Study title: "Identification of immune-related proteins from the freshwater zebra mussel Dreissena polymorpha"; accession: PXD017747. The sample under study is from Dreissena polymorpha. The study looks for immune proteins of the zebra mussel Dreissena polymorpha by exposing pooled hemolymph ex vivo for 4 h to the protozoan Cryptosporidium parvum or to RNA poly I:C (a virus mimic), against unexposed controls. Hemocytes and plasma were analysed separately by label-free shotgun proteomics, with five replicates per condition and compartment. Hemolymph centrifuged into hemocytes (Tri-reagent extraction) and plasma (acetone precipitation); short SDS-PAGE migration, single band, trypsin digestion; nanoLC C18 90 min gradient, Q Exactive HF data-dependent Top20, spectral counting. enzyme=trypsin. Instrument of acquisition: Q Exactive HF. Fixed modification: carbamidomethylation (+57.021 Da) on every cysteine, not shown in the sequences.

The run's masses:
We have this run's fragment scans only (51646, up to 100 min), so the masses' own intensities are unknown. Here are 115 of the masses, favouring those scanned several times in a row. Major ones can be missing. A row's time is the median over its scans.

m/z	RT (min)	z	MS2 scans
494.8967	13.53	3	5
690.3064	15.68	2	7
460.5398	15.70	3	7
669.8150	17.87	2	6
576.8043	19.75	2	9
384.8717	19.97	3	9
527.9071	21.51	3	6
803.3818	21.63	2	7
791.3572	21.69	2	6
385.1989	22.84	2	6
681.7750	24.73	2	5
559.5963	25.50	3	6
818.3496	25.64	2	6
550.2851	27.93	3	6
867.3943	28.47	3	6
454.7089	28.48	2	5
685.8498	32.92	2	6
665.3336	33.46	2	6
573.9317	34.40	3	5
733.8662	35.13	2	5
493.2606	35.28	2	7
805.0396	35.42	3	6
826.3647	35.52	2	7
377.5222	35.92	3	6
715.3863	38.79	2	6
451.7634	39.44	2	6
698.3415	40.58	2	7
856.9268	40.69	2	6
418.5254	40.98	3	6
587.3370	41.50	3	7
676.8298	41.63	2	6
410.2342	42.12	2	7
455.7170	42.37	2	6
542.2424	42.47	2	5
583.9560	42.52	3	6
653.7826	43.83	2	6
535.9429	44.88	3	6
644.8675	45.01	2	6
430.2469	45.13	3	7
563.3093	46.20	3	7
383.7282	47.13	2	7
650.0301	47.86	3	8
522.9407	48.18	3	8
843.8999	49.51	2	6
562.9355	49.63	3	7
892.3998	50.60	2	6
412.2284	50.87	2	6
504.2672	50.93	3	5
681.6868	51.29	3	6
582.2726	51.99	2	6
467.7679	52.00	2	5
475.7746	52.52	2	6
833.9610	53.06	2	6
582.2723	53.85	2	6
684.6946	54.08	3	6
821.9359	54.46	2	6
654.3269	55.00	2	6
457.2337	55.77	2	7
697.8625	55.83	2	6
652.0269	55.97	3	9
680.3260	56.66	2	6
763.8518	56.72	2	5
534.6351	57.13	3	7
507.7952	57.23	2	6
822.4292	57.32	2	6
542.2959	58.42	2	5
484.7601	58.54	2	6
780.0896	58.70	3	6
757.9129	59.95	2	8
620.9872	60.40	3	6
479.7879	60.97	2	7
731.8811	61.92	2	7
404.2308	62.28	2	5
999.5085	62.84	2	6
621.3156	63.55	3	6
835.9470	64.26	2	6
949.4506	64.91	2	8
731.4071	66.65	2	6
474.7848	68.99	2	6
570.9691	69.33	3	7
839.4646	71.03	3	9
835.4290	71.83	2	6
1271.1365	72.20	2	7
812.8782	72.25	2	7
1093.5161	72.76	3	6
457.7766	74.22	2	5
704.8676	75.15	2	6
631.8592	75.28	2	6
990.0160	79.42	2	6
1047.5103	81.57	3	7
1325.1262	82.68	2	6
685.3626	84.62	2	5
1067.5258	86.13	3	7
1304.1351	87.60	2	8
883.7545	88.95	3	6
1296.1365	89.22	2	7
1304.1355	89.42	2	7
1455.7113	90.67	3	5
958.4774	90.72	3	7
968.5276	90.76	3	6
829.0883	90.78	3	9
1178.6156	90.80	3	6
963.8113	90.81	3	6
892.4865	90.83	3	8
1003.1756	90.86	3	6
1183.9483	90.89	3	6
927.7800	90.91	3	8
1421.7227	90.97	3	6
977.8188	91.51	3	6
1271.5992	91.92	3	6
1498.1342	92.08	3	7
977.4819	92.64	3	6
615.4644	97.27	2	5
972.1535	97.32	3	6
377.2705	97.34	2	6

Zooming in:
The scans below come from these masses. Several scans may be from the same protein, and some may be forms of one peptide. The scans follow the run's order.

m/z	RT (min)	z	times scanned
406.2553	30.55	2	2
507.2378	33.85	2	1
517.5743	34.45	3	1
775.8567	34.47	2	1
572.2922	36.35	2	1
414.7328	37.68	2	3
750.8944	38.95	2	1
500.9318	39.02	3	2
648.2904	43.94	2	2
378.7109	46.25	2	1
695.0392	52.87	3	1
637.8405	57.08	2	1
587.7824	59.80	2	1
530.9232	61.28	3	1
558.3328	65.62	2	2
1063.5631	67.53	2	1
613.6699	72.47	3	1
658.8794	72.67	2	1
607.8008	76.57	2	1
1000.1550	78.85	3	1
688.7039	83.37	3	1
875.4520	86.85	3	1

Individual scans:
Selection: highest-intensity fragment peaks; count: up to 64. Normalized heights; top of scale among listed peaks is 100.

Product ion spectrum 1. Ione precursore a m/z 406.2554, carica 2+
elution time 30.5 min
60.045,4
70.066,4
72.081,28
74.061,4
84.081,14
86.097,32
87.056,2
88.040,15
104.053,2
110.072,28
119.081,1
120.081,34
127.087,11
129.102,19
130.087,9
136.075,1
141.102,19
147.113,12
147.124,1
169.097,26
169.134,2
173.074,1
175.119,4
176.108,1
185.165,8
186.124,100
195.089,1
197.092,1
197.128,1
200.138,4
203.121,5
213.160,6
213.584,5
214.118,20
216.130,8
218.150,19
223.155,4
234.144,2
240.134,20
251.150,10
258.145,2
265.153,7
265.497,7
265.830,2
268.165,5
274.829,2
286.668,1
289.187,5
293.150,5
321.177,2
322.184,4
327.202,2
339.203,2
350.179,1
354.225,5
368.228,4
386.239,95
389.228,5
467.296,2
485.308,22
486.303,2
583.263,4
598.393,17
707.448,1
Fragment assignments:
a2: 186.12
y4: 386.24
imm L/I: 86.10
imm V: 72.08
int(PA): 169.10
y5: 485.31
int(PAA): 240.13
b2: 214.12
y1-H2O: 129.10
y2: 218.15
int(PA-CO): 141.10
y6: 598.39
imm K-NH3: 84.08
y1: 147.11
y1-NH3: 130.09
int(VI-CO): 185.17
int(VI): 213.16
y3: 289.19
int(VPA): 268.17
y2-H2O: 200.14
imm P: 70.07
y4-H2O: 368.23
a1: 87.06
b3: 327.20
int(VP-CO): 169.13
int(VPAA): 339.20
b2-NH3: 197.09
int(VP): 197.13
Possible identities:
  NVIVPAAK 0.99

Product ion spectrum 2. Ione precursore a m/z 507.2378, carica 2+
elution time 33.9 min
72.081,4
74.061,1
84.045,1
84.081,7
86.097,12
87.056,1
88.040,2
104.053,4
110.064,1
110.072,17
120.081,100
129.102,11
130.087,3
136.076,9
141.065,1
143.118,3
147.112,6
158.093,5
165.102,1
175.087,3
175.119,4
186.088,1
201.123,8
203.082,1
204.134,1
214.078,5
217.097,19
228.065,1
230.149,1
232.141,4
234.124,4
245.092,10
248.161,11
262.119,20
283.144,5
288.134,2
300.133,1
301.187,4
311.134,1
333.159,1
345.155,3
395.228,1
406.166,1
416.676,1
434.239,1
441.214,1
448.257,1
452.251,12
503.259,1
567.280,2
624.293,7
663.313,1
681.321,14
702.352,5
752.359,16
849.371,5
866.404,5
Fragment assignments:
imm F: 120.08
b2: 262.12
y8: 752.36
y7: 681.32
y4: 452.25
y2: 248.16
y1-H2O: 129.10
b2-NH3: 245.09
y6: 624.29
imm K-NH3: 84.08
y1: 147.11
int(NA-CO): 158.09
y9-NH3: 849.37
y9: 866.40
a2: 234.12
y1-NH3: 130.09
imm D: 88.04
y5: 567.28
int(NA): 186.09
int(NAGG): 300.13
y2-H2O: 230.15
y4-H2O: 434.24
y7-H2O: 663.31
b3: 333.16
y3: 395.23
imm T: 74.06
imm N: 87.06
Possible identities:
  FNAGGDGFTK 0.99

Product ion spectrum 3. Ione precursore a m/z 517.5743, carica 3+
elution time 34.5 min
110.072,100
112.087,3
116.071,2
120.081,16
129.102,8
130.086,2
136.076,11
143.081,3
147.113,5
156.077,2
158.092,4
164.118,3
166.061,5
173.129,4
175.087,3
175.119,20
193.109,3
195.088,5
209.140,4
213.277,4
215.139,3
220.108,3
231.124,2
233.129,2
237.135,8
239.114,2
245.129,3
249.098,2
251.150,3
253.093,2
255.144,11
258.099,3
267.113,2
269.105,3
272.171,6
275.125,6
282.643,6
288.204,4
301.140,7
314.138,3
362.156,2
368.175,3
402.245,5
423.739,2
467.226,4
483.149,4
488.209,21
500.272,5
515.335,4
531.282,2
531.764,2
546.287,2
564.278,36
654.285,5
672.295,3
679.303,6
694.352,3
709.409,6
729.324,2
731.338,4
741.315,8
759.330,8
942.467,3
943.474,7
Fragment assignments:
y4: 564.28
b4: 488.21
y1: 175.12
imm Y: 136.08
b7: 759.33
b7-H2O: 741.32
y5: 679.30
y4++: 282.64
b6-H2O: 654.29
y3: 467.23
y1-NH3: 158.09
b6: 672.30
imm R-NH3: 112.09
Possible identities:
  TRDDPSSIDPYER 0.99

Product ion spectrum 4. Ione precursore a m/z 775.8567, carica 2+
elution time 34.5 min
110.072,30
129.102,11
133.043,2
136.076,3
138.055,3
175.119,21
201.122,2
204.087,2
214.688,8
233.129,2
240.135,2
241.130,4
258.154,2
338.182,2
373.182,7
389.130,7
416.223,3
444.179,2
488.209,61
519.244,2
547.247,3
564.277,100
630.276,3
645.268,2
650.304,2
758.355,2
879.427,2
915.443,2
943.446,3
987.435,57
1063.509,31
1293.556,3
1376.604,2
Same neutral mass as scan 3, at another charge and at about the same time. Recurring here: scan 3's b4, y1 and y4.
Fragment assignments:
y4: 564.28
b4: 488.21
b9: 987.44
y9: 1063.51
y1: 175.12
b3: 373.18
b2-NH3: 241.13
y4-NH3: 547.25
y11: 1293.56
imm Y: 136.08
b12: 1376.60
int(SI): 201.12
y7: 879.43
b2: 258.15
Possible identities:
  TRDDPSSIDPYER 0.99

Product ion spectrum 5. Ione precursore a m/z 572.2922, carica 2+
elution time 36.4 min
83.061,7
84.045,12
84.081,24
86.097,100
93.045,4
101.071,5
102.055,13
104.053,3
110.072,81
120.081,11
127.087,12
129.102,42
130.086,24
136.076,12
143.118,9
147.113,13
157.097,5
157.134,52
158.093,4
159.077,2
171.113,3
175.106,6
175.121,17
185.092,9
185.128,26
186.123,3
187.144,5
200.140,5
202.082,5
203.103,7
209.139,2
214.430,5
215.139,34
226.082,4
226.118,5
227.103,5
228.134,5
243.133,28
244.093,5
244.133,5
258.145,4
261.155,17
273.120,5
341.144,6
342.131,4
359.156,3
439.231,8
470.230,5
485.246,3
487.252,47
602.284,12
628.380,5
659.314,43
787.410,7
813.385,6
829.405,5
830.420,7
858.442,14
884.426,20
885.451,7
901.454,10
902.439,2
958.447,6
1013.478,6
Fragment assignments:
imm L/I: 86.10
y5: 659.31
a2: 215.14
b2: 243.13
y7-NH3: 884.43
y1: 175.12
imm E: 102.06
imm Y: 136.08
imm E-H2O: 84.05
y4: 602.28
y7: 901.45
y3: 439.23
y6: 830.42
y6-NH3: 813.39
y8-NH3: 1013.48
y1-NH3: 158.09
b8++: 485.25
Possible identities:
  LEAK[Carbamyl]GYTYR 0.90

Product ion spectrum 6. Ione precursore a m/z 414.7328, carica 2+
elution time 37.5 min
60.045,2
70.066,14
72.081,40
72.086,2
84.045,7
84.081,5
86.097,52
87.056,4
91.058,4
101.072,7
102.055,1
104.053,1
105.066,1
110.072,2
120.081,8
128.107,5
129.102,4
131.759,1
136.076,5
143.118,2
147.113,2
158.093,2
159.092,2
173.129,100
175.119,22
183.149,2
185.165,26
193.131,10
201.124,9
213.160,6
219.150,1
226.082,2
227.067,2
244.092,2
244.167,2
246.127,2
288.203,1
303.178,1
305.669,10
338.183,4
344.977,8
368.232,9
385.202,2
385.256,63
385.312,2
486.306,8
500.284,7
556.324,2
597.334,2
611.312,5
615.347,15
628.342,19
Fragment assignments:
a2: 173.13
y3: 385.26
imm L/I: 86.10
y1: 175.12
y5: 628.34
imm P: 70.07
y5-H2O++: 305.67
y3-NH3: 368.23
b2: 201.12
imm Q: 101.07
y4: 500.28
imm Q-NH3: 84.05
y5-NH3: 611.31
int(QD): 244.09
y1-NH3: 158.09
a1: 60.05
y2: 288.20
Possible identities:
  SIQDPLR 0.85

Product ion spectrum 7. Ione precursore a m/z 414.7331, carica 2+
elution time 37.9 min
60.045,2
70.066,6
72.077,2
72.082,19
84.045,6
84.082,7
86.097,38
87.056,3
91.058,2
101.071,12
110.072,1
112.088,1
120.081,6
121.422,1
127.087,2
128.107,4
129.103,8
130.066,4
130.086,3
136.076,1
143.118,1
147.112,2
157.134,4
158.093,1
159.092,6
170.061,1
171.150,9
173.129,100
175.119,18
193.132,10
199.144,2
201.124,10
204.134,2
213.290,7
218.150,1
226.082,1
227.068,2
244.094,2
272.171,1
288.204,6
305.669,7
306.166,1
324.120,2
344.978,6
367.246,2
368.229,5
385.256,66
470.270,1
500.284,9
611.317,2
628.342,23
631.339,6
The same precursor as scan 6 and at about the same time. Recurring here: that scan's b2, y1, y2, y3, y4 and y5.
Fragment assignments:
a2: 173.13
y3: 385.26
imm L/I: 86.10
y5: 628.34
y1: 175.12
imm Q: 101.07
b2: 201.12
y4: 500.28
y5-H2O++: 305.67
imm P: 70.07
y2: 288.20
imm Q-NH3: 84.05
y3-NH3: 368.23
y5-NH3: 611.32
int(QD): 244.09
a1: 60.05
y3-H2O: 367.25
imm R-NH3: 112.09
y1-NH3: 158.09
Possible identities:
  SIQDPLR 0.90

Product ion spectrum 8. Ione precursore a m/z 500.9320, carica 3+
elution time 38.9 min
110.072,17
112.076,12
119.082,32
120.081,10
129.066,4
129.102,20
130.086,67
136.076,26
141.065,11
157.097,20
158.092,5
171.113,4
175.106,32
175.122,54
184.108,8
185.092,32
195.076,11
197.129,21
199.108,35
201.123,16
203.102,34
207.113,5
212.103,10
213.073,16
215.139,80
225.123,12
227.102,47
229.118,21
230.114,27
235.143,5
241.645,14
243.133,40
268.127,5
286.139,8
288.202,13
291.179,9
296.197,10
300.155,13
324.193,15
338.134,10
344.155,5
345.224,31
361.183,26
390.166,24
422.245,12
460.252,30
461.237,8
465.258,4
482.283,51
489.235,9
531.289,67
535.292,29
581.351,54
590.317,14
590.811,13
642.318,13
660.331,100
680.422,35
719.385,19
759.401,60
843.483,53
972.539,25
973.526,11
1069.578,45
Fragment assignments:
y5: 581.35
y7: 843.48
y4: 482.28
y9: 1069.58
y6: 680.42
b2: 203.10
a2: 175.11
b2-H2O: 185.09
y3: 345.22
y9++: 535.29
imm Y: 136.08
int(PEY): 390.17
imm H: 110.07
y4++: 241.65
y10-H2O++: 590.32
y10-NH3++: 590.81
y2: 288.20
y7++: 422.25
int(PEYV): 489.24
y5++: 291.18
b3-H2O: 286.14
y1-NH3: 158.09
y4-NH3: 465.26
Possible identities:
  TTTQPEYVVHGLR 0.99

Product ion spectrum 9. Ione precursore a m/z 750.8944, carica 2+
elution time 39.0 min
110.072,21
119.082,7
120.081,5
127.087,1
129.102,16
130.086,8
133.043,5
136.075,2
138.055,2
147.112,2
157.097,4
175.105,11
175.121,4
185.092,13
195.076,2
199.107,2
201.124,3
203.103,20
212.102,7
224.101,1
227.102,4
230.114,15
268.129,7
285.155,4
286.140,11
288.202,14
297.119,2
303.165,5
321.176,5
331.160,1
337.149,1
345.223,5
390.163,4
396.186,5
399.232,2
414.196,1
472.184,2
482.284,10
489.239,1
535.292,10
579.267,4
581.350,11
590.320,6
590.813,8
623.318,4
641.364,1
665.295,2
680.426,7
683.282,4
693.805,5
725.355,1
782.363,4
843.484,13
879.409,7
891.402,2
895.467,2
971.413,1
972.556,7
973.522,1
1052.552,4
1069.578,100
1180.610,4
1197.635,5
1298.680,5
Same neutral mass as scan 8, in a different charge state and at about the same time. Recurring here: scan 8's y2, y3, y4, y5, y6, y7, y9 and y9++.
Fragment assignments:
y9: 1069.58
imm H: 110.07
b2: 203.10
int(TQ): 230.11
y2: 288.20
y7: 843.48
b2-H2O: 185.09
b3-H2O: 286.14
y5: 581.35
a2: 175.11
y9++: 535.29
y4: 482.28
y10-NH3++: 590.81
y6: 680.43
int(TQ-H2O): 212.10
y10-H2O++: 590.32
y11: 1298.68
y3: 345.22
y10: 1197.64
y1: 175.12
int(PE): 227.10
y9-NH3: 1052.55
int(PEY): 390.16
y10-NH3: 1180.61
imm Y: 136.08
int(PE-CO): 199.11
int(TTQ): 331.16
b4-H2O: 414.20
Possible identities:
  TTTQPEYVVHGLR 0.99

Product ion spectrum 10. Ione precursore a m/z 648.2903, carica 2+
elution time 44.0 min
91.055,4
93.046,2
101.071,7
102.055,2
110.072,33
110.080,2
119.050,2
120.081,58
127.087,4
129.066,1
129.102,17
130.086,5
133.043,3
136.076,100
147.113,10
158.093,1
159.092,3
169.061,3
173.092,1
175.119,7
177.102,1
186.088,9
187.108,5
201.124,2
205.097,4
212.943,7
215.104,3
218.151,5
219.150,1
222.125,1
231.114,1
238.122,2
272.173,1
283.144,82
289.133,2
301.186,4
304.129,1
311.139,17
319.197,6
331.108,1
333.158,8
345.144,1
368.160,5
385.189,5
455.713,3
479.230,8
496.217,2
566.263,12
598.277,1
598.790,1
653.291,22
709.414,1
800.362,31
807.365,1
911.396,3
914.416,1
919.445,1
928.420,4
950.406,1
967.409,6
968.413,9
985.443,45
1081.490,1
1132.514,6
Fragment assignments:
imm Y: 136.08
a2: 283.14
imm F: 120.08
y9: 985.44
y7: 800.36
y6: 653.29
b2: 311.14
y1-H2O: 129.10
y5: 566.26
y1: 147.11
int(GQ): 186.09
y9-NH3: 968.41
int(FGQ): 333.16
y4: 479.23
imm Q: 101.07
y10: 1132.51
y3: 319.20
y1-NH3: 130.09
y2: 218.15
b3: 368.16
int(FG): 205.10
y3-H2O: 301.19
y8: 928.42
y8-NH3: 911.40
imm C(cam): 133.04
y8-H2O++: 455.71
y2-NH3: 201.12
b4: 496.22
int(GQ-CO): 158.09
int(FG-CO): 177.10
int(TA): 173.09
Possible identities:
  YFGQFSSCTAK 0.99

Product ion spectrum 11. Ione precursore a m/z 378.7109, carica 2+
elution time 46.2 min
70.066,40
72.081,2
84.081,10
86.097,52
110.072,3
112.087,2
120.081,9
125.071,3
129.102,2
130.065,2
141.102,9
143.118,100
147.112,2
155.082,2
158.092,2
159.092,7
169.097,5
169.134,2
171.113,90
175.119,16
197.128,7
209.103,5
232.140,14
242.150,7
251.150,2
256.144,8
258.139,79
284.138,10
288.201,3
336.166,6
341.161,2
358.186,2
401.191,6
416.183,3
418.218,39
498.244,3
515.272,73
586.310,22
Fragment assignments:
a2: 143.12
b2: 171.11
y4++: 258.14
y4: 515.27
imm L/I: 86.10
imm P: 70.07
y3: 418.22
y5: 586.31
y1: 175.12
y2: 232.14
int(PW): 284.14
int(AP-CO): 141.10
int(PW-CO): 256.14
imm W: 159.09
b3: 242.15
y3-NH3: 401.19
int(AP): 169.10
y4-NH3: 498.24
y1-NH3: 158.09
imm R-NH3: 112.09
int(PWG): 341.16
Possible identities:
  GLAPWGR 0.99

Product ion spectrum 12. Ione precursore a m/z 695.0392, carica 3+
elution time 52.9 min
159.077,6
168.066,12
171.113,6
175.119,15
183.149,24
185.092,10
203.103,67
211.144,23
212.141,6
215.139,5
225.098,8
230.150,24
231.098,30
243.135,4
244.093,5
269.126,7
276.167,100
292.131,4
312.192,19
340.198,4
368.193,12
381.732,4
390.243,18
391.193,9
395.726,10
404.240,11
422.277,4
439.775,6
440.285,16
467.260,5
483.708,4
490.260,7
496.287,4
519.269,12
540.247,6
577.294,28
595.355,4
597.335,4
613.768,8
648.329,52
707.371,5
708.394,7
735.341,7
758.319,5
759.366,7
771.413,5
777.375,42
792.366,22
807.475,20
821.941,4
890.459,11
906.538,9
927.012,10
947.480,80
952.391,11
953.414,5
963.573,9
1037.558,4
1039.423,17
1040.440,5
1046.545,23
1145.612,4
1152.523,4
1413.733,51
Fragment assignments:
y2: 276.17
y9: 947.48
a2: 203.10
y6: 648.33
y14: 1413.73
y7: 777.38
b2: 231.10
y5: 577.29
int(TK): 230.15
int(PL-CO): 183.15
y10: 1046.55
int(PL): 211.14
int(PLT): 312.19
int(PLTK): 440.29
y1: 175.12
int(PGNV): 368.19
y8: 890.46
y18++: 927.01
y3: 391.19
int(PGN): 269.13
y7-H2O: 759.37
y4: 490.26
int(GL): 171.11
int(AS): 159.08
int(TK-H2O): 212.14
y14++: 707.37
int(LT): 215.14
int(PGNVV): 467.26
y15++: 771.41
y16++: 821.94
b12++: 597.34
int(LE): 243.14
b10: 1037.56
y11: 1145.61
Possible identities:
  TEPLTKPGNVVGLEASVDTR 0.99

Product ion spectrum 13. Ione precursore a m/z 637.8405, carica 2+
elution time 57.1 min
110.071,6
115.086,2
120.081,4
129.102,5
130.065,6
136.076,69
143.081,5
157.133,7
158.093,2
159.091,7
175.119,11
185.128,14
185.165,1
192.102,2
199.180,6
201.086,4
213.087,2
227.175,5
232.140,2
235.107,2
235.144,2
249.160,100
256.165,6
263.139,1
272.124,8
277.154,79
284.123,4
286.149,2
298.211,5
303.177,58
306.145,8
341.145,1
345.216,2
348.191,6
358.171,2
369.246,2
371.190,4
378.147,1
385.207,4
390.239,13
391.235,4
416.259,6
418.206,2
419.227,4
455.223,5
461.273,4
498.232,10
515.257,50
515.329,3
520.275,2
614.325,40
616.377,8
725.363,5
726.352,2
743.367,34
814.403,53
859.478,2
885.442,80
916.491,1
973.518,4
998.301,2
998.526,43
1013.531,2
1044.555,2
Fragment assignments:
a2: 249.16
y9: 885.44
b2: 277.15
imm Y: 136.08
y3: 303.18
y8: 814.40
y5: 515.26
y10: 998.53
y6: 614.33
y7: 743.37
int(IA): 185.13
b3: 390.24
y1: 175.12
y5-NH3: 498.23
int(AAE): 272.12
int(IA-CO): 157.13
int(LI-CO): 199.18
int(IAA): 256.17
int(LIA): 298.21
int(LI): 227.18
int(AA): 143.08
y7-H2O: 725.36
int(AE): 201.09
int(AAEV): 371.19
b4: 461.27
int(IAAE): 385.21
int(PDA): 284.12
int(AA-CO): 115.09
y2: 232.14
y1-NH3: 158.09
y3-NH3: 286.15
int(PD): 213.09
y4: 418.21
int(LIAA): 369.25
int(PDAG): 341.15
Possible identities:
  YLIAAEVPDAGR 0.99
Further peaks fit a co-eluting peptide: VYCDQTTAGGGWTVIQR, charge 3, m/z 637.97; its peaks: b2 263.14, y3 416.26, y4 515.33, y5 616.38, y7 859.48, y9 973.52, y10 1044.56

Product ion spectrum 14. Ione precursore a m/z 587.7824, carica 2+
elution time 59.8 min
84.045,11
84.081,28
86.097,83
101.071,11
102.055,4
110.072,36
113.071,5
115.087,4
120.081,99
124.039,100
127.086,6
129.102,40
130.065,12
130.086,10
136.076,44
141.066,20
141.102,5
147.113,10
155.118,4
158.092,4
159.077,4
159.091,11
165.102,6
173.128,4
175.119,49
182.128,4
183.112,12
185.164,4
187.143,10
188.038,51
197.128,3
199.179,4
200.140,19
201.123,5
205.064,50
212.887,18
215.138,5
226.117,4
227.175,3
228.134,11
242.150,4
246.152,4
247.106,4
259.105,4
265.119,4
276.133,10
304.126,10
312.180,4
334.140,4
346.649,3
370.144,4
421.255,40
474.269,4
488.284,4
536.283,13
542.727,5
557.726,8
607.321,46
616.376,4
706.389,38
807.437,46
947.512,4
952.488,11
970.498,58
Fragment assignments:
imm F: 120.08
y8: 970.50
b2: 205.06
y1: 175.12
y7: 807.44
y5: 607.32
imm Y: 136.08
y3: 421.26
y6: 706.39
b2-CH4SO: 141.07
y4: 536.28
int(TV-H2O): 183.11
y8-H2O: 952.49
int(TV): 201.12
y1-NH3: 158.09
int(TV-CO): 173.13
int(YT-H2O): 247.11
int(ADF): 334.14
int(YT): 265.12
Possible identities:
  GM[Oxidation]YTVADFVR 0.99

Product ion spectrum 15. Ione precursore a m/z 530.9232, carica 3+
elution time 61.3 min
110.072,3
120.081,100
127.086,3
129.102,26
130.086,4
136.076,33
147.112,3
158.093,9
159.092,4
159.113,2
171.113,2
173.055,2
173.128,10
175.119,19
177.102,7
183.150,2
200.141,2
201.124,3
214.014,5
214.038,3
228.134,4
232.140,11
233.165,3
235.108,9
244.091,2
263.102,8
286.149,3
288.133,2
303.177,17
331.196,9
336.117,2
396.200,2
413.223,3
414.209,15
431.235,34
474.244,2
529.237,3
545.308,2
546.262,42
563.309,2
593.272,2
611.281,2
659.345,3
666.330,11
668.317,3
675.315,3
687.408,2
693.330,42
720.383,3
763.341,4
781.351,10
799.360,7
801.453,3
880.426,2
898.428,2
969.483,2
Fragment assignments:
imm F: 120.08
y6: 693.33
y5: 546.26
y4: 431.24
imm Y: 136.08
y1: 175.12
y3: 303.18
y4-NH3: 414.21
y2: 232.14
b7-H2O: 781.35
y1-NH3: 158.09
int(FD-CO): 235.11
int(FD): 263.10
b7: 799.36
y3-NH3: 286.15
y5-NH3: 529.24
y4-H2O: 413.22
y6-H2O: 675.32
b5: 611.28
int(DQ): 244.09
b5-H2O: 593.27
b8-H2O: 880.43
b8: 898.43
b3: 336.12
b2: 173.06
Possible identities:
  DGYKFTSVFDQAGR 0.99

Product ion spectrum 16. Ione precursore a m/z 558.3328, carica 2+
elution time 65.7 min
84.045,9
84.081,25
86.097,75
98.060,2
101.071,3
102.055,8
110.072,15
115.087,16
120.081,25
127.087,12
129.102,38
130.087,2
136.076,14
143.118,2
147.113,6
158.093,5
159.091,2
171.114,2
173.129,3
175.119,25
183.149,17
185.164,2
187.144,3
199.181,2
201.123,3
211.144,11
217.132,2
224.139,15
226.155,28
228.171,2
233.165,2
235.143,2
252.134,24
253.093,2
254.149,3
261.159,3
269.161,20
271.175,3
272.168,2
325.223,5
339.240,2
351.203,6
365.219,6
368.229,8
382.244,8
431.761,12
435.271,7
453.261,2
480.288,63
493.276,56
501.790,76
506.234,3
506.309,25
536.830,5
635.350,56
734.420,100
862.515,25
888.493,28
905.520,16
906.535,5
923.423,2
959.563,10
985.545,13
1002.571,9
Fragment assignments:
y6: 734.42
y8++: 501.79
imm L/I: 86.10
y5: 635.35
y8-NH3++: 493.28
y7-NH3: 888.49
y1: 175.12
imm F: 120.08
y4: 506.31
int(PK[Carbamyl]): 269.16
a2: 183.15
y7: 905.52
y8-NH3: 985.55
b2: 211.14
y8: 1002.57
imm E-H2O: 84.05
int(PK[Carbamyl]V): 368.23
b3: 382.24
imm E: 102.06
y3: 435.27
b3-NH3: 365.22
y1-NH3: 158.09
y2-NH3: 271.18
int(FI): 261.16
int(FI-CO): 233.17
y7++: 453.26
Possible identities:
  IPK[Carbamyl]VEAFIR 0.90

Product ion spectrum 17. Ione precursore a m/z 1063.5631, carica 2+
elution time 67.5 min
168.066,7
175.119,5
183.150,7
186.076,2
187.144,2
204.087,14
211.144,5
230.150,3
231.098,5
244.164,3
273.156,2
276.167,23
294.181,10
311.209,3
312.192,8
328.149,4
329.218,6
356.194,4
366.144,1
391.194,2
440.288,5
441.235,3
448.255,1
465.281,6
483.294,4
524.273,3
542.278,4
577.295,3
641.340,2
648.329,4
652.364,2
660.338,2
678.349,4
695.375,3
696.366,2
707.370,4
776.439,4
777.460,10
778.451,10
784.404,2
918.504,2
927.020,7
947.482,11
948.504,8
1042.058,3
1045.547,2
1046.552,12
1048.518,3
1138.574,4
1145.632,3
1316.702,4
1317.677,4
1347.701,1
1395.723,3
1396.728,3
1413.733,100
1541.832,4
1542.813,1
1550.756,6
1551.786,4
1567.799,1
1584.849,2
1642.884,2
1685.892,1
Compared with scan 12, this peptide measures about 43.02 Da heavier. Shared peaks include that scan's y3, y5, y6, y9, y10, y11, y14 and y14++. Moved by the same mass, divided by the ion's charge: scan 12's y18++ to 948.50.
Fragment assignments:
y14: 1413.73
y2: 276.17
y10: 1046.55
y9: 947.48
int(PLT-H2O): 294.18
y18++: 948.50
int(PLT): 312.19
int(PL-CO): 183.15
int(PL): 211.14
b2: 231.10
y1: 175.12
y13: 1316.70
y6: 648.33
b5: 542.28
y14++: 707.37
int(PLTK[Carbamyl]): 483.29
b3: 328.15
y5: 577.30
b6-H2O: 695.38
b4: 441.24
b5-H2O: 524.27
y14-NH3: 1396.73
y14-H2O: 1395.72
y11: 1145.63
y3: 391.19
y15-NH3++: 784.40
y15: 1584.85
b6-NH3: 696.37
int(TK[Carbamyl]): 273.16
y15-NH3: 1567.80
y16: 1685.89
Possible identities:
  TEPLTK[Carbamyl]PGNVVGLEASVDTR 0.90

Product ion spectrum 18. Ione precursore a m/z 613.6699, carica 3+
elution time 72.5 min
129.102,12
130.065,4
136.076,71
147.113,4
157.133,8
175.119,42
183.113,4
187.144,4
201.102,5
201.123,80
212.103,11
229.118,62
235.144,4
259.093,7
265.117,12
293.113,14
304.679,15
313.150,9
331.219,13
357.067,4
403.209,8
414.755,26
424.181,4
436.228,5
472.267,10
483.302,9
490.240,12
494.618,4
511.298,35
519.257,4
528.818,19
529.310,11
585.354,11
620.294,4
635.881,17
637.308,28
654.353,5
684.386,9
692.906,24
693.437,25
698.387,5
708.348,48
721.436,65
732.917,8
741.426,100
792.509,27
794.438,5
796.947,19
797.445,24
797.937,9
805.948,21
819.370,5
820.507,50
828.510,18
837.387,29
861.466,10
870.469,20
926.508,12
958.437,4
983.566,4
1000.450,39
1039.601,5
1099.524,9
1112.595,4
Fragment assignments:
y13++: 741.43
a2: 201.12
b2: 229.12
y1: 175.12
y7++: 414.76
y12++: 692.91
y14-NH3++: 797.45
y14++: 805.95
y15++: 870.47
y9++: 528.82
y14-H2O++: 796.95
y7: 828.51
y11++: 635.88
y2: 331.22
y8-NH3: 926.51
int(PN): 212.10
y10++: 585.35
y8++: 472.27
y15-H2O++: 861.47
int(PNT): 313.15
y12-NH3++: 684.39
y13-NH3++: 732.92
int(EE): 259.09
y6-NH3: 698.39
y9-NH3: 1039.60
y13+++: 494.62
Possible identities:
  VEEPNTLIDLALAERR 0.99

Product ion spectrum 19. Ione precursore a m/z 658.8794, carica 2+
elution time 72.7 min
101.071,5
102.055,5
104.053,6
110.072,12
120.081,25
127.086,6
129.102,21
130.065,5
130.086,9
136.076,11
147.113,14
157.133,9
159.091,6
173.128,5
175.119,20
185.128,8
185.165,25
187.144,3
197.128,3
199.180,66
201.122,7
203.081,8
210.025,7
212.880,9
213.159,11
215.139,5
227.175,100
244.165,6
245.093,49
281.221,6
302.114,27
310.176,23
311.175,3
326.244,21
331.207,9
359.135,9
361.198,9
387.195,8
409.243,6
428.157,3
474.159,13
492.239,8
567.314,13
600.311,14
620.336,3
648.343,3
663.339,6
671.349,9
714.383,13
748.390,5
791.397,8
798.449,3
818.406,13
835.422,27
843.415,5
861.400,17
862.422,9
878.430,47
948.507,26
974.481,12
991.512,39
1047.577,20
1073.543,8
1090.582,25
Fragment assignments:
b2: 227.18
a2: 199.18
y6: 878.43
y7: 991.51
y8: 1090.58
int(LV-CO): 185.17
b3: 326.24
y1: 175.12
y6-NH3: 861.40
y7-NH3: 974.48
int(LV): 213.16
y2: 361.20
y5: 791.40
y3: 492.24
int(IS): 201.12
imm M: 104.05
y4: 663.34
imm W: 159.09
int(IS-CO): 173.13
imm Q: 101.07
Possible identities:
  LLVISQK[Carbamyl]MWR 0.90

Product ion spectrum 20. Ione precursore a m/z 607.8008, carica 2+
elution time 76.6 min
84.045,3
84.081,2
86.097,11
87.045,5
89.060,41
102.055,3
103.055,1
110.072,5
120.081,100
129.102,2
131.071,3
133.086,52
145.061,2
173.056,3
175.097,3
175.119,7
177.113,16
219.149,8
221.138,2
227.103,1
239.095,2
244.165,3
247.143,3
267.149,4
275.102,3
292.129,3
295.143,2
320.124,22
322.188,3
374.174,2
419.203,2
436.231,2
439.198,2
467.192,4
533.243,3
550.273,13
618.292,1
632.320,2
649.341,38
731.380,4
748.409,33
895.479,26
Fragment assignments:
imm F: 120.08
y5: 649.34
y6: 748.41
y7: 895.48
b3: 320.12
y4: 550.27
int(FV-CO): 219.15
y1: 175.12
int(FF-CO): 267.15
b4: 467.19
y6-NH3: 731.38
b2: 173.06
a3: 292.13
int(FV): 247.14
y4-NH3: 533.24
y2: 322.19
y3: 436.23
y3-NH3: 419.20
y5-NH3: 632.32
a4: 439.20
int(FF): 295.14
a2: 145.06
Possible identities:
  DGFFVVNNFR 0.99

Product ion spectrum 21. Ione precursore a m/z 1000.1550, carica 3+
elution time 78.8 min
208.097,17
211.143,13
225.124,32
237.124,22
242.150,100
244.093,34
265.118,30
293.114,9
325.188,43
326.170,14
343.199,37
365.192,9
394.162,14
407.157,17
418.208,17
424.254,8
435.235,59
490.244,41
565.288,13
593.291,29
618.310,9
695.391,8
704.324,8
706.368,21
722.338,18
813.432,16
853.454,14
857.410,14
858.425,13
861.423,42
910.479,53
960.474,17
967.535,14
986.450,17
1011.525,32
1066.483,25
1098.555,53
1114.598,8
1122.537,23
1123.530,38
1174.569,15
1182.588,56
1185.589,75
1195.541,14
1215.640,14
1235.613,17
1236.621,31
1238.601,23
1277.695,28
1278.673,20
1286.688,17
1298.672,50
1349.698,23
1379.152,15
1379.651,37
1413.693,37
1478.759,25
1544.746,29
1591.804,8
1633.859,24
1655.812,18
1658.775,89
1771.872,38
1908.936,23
Fragment assignments:
b2: 242.15
y15: 1658.78
y11: 1185.59
y3: 435.24
y21++: 1182.59
y8: 910.48
y10: 1098.56
y12: 1298.67
b3-H2O: 325.19
y16: 1771.87
y13: 1413.69
y24++ iso1: 1379.65
b3: 343.20
b2-NH3: 225.12
y9: 1011.53
int(TY): 265.12
y11++: 593.29
y14: 1544.75
y17: 1908.94
y22-NH3++: 1238.60
int(TY-CO): 237.12
int(PLNMHI): 706.37
y3-NH3: 418.21
y24++: 1379.15
y7: 853.45
b3-NH3: 326.17
int(TYE): 394.16
int(PL): 211.14
int(YE): 293.11
int(HIN): 365.19
y5: 695.39
Possible identities:
  LQTYEPLNMHINMDISSTGGTFLPYR 0.99

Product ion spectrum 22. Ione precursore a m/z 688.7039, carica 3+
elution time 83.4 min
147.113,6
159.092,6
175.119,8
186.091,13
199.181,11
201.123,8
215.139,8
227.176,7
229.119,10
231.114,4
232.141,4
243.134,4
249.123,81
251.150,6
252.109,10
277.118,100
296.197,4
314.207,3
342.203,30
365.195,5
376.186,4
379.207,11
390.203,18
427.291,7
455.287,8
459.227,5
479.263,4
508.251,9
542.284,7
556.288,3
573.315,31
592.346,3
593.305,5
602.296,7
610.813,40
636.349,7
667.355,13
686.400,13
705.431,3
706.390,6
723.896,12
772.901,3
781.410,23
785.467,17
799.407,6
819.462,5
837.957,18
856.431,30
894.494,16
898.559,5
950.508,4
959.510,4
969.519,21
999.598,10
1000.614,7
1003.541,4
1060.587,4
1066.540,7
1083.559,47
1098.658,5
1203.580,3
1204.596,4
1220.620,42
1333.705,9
Fragment assignments:
b2: 277.12
a2: 249.12
y9: 1083.56
y10: 1220.62
y10++: 610.81
y7: 856.43
int(LLD): 342.20
y13++: 781.41
y8: 969.52
b3: 390.20
y14++: 837.96
y15++: 894.49
y11++: 667.36
y12++: 723.90
y3: 379.21
int(LL-CO): 199.18
int(LD): 229.12
int(HN): 252.11
y4: 508.25
y11: 1333.71
int(LD-CO): 201.12
int(EL-CO): 215.14
int(LLDL): 455.29
y1: 175.12
y5: 636.35
y9-NH3: 1066.54
y10-NH3++: 602.30
y9++: 542.28
int(LL): 227.18
int(IH): 251.15
y6: 799.41
int(IHN): 365.20
int(DLIH): 479.26
y2: 232.14
y16-NH3++: 950.51
int(EL): 243.13
y13-NH3++: 772.90
Possible identities:
  FELLDLIHNLGYKEFGR 0.99

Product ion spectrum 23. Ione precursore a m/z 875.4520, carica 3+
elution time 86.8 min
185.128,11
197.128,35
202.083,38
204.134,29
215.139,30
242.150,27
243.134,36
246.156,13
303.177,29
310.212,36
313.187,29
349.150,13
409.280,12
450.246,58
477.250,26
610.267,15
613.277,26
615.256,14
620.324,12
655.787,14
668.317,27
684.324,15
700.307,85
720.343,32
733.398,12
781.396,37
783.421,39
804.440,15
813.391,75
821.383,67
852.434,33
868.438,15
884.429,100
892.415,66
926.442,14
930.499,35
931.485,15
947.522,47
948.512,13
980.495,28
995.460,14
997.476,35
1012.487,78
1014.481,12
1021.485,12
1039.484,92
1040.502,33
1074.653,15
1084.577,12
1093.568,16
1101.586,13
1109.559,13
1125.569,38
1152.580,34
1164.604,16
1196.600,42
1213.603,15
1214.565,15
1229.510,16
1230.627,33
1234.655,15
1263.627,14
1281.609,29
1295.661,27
Fragment assignments:
y9: 1039.48
y7: 821.38
y8: 892.42
b8: 783.42
b3: 310.21
b2: 197.13
b9: 930.50
y10: 1152.58
b11: 1230.63
y6: 720.34
y2: 204.13
y11: 1281.61
y4: 477.25
b11-NH3: 1213.60
b10: 1101.59
y9-H2O: 1021.49
y17++: 1014.48
b10-NH3: 1084.58
b4: 409.28
Possible identities:
  VPLVSTADFK[Carbamyl]EIELFATNECLGK 0.90

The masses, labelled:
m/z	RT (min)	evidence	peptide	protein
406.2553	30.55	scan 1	NVIVPAAK	beta-N-acetylhexosaminidase (A0A9D4MGY9)
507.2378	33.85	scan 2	FNAGGDGFTK	beta-N-acetylhexosaminidase (A0A9D4MGY9)
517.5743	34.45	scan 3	TRDDPSSIDPYER	beta-N-acetylhexosaminidase (A0A9D4MGY9)
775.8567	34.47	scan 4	TRDDPSSIDPYER	beta-N-acetylhexosaminidase (A0A9D4MGY9)
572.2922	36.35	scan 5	LEAK[Carbamyl]GYTYR	beta-N-acetylhexosaminidase (A0A9D4MGY9)
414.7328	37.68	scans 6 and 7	SIQDPLR	beta-N-acetylhexosaminidase (A0A9D4MGY9)
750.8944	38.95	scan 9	TTTQPEYVVHGLR	beta-N-acetylhexosaminidase (A0A9D4MGY9)
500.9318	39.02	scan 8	TTTQPEYVVHGLR	beta-N-acetylhexosaminidase (A0A9D4MGY9)
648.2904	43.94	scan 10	YFGQFSSCTAK	beta-N-acetylhexosaminidase (A0A9D4MGY9)
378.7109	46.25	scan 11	GLAPWGR	beta-N-acetylhexosaminidase (A0A9D4MGY9)
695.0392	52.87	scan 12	TEPLTKPGNVVGLEASVDTR	beta-N-acetylhexosaminidase (A0A9D4MGY9)
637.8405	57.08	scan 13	YLIAAEVPDAGR	beta-N-acetylhexosaminidase (A0A9D4MGY9)
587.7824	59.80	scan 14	GM[Oxidation]YTVADFVR	beta-N-acetylhexosaminidase (A0A9D4MGY9)
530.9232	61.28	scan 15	DGYKFTSVFDQAGR	beta-N-acetylhexosaminidase (A0A9D4MGY9)
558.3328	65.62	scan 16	IPK[Carbamyl]VEAFIR	beta-N-acetylhexosaminidase (A0A9D4MGY9)
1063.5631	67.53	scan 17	TEPLTK[Carbamyl]PGNVVGLEASVDTR	beta-N-acetylhexosaminidase (A0A9D4MGY9)
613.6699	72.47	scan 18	VEEPNTLIDLALAERR	beta-N-acetylhexosaminidase (A0A9D4MGY9)
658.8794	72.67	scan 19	LLVISQK[Carbamyl]MWR	beta-N-acetylhexosaminidase (A0A9D4MGY9)
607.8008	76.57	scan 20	DGFFVVNNFR	beta-N-acetylhexosaminidase (A0A9D4MGY9)
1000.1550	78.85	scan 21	LQTYEPLNMHINMDISSTGGTFLPYR	beta-N-acetylhexosaminidase (A0A9D4MGY9)
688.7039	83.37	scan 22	FELLDLIHNLGYKEFGR	beta-N-acetylhexosaminidase (A0A9D4MGY9)
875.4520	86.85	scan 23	VPLVSTADFK[Carbamyl]EIELFATNECLGK	beta-N-acetylhexosaminidase (A0A9D4MGY9)

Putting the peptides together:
- Scans 1, 2, 3, 4, 5, 6, 7, 8, 9, 10, 11, 12, 13, 14, 15, 16, 17, 18, 19, 20, 21, 22 and 23: 19 peptides of beta-N-acetylhexosaminidase (DPMN_001001, A0A9D4MGY9). These scans cover residues 89-101, 183-207, 211-218, 294-307, 394-416, 438-447, 551-571, 665-671, 679-685, 723-758, 765-784, 800-809, 819-834 and 840-874 of its 995 residues.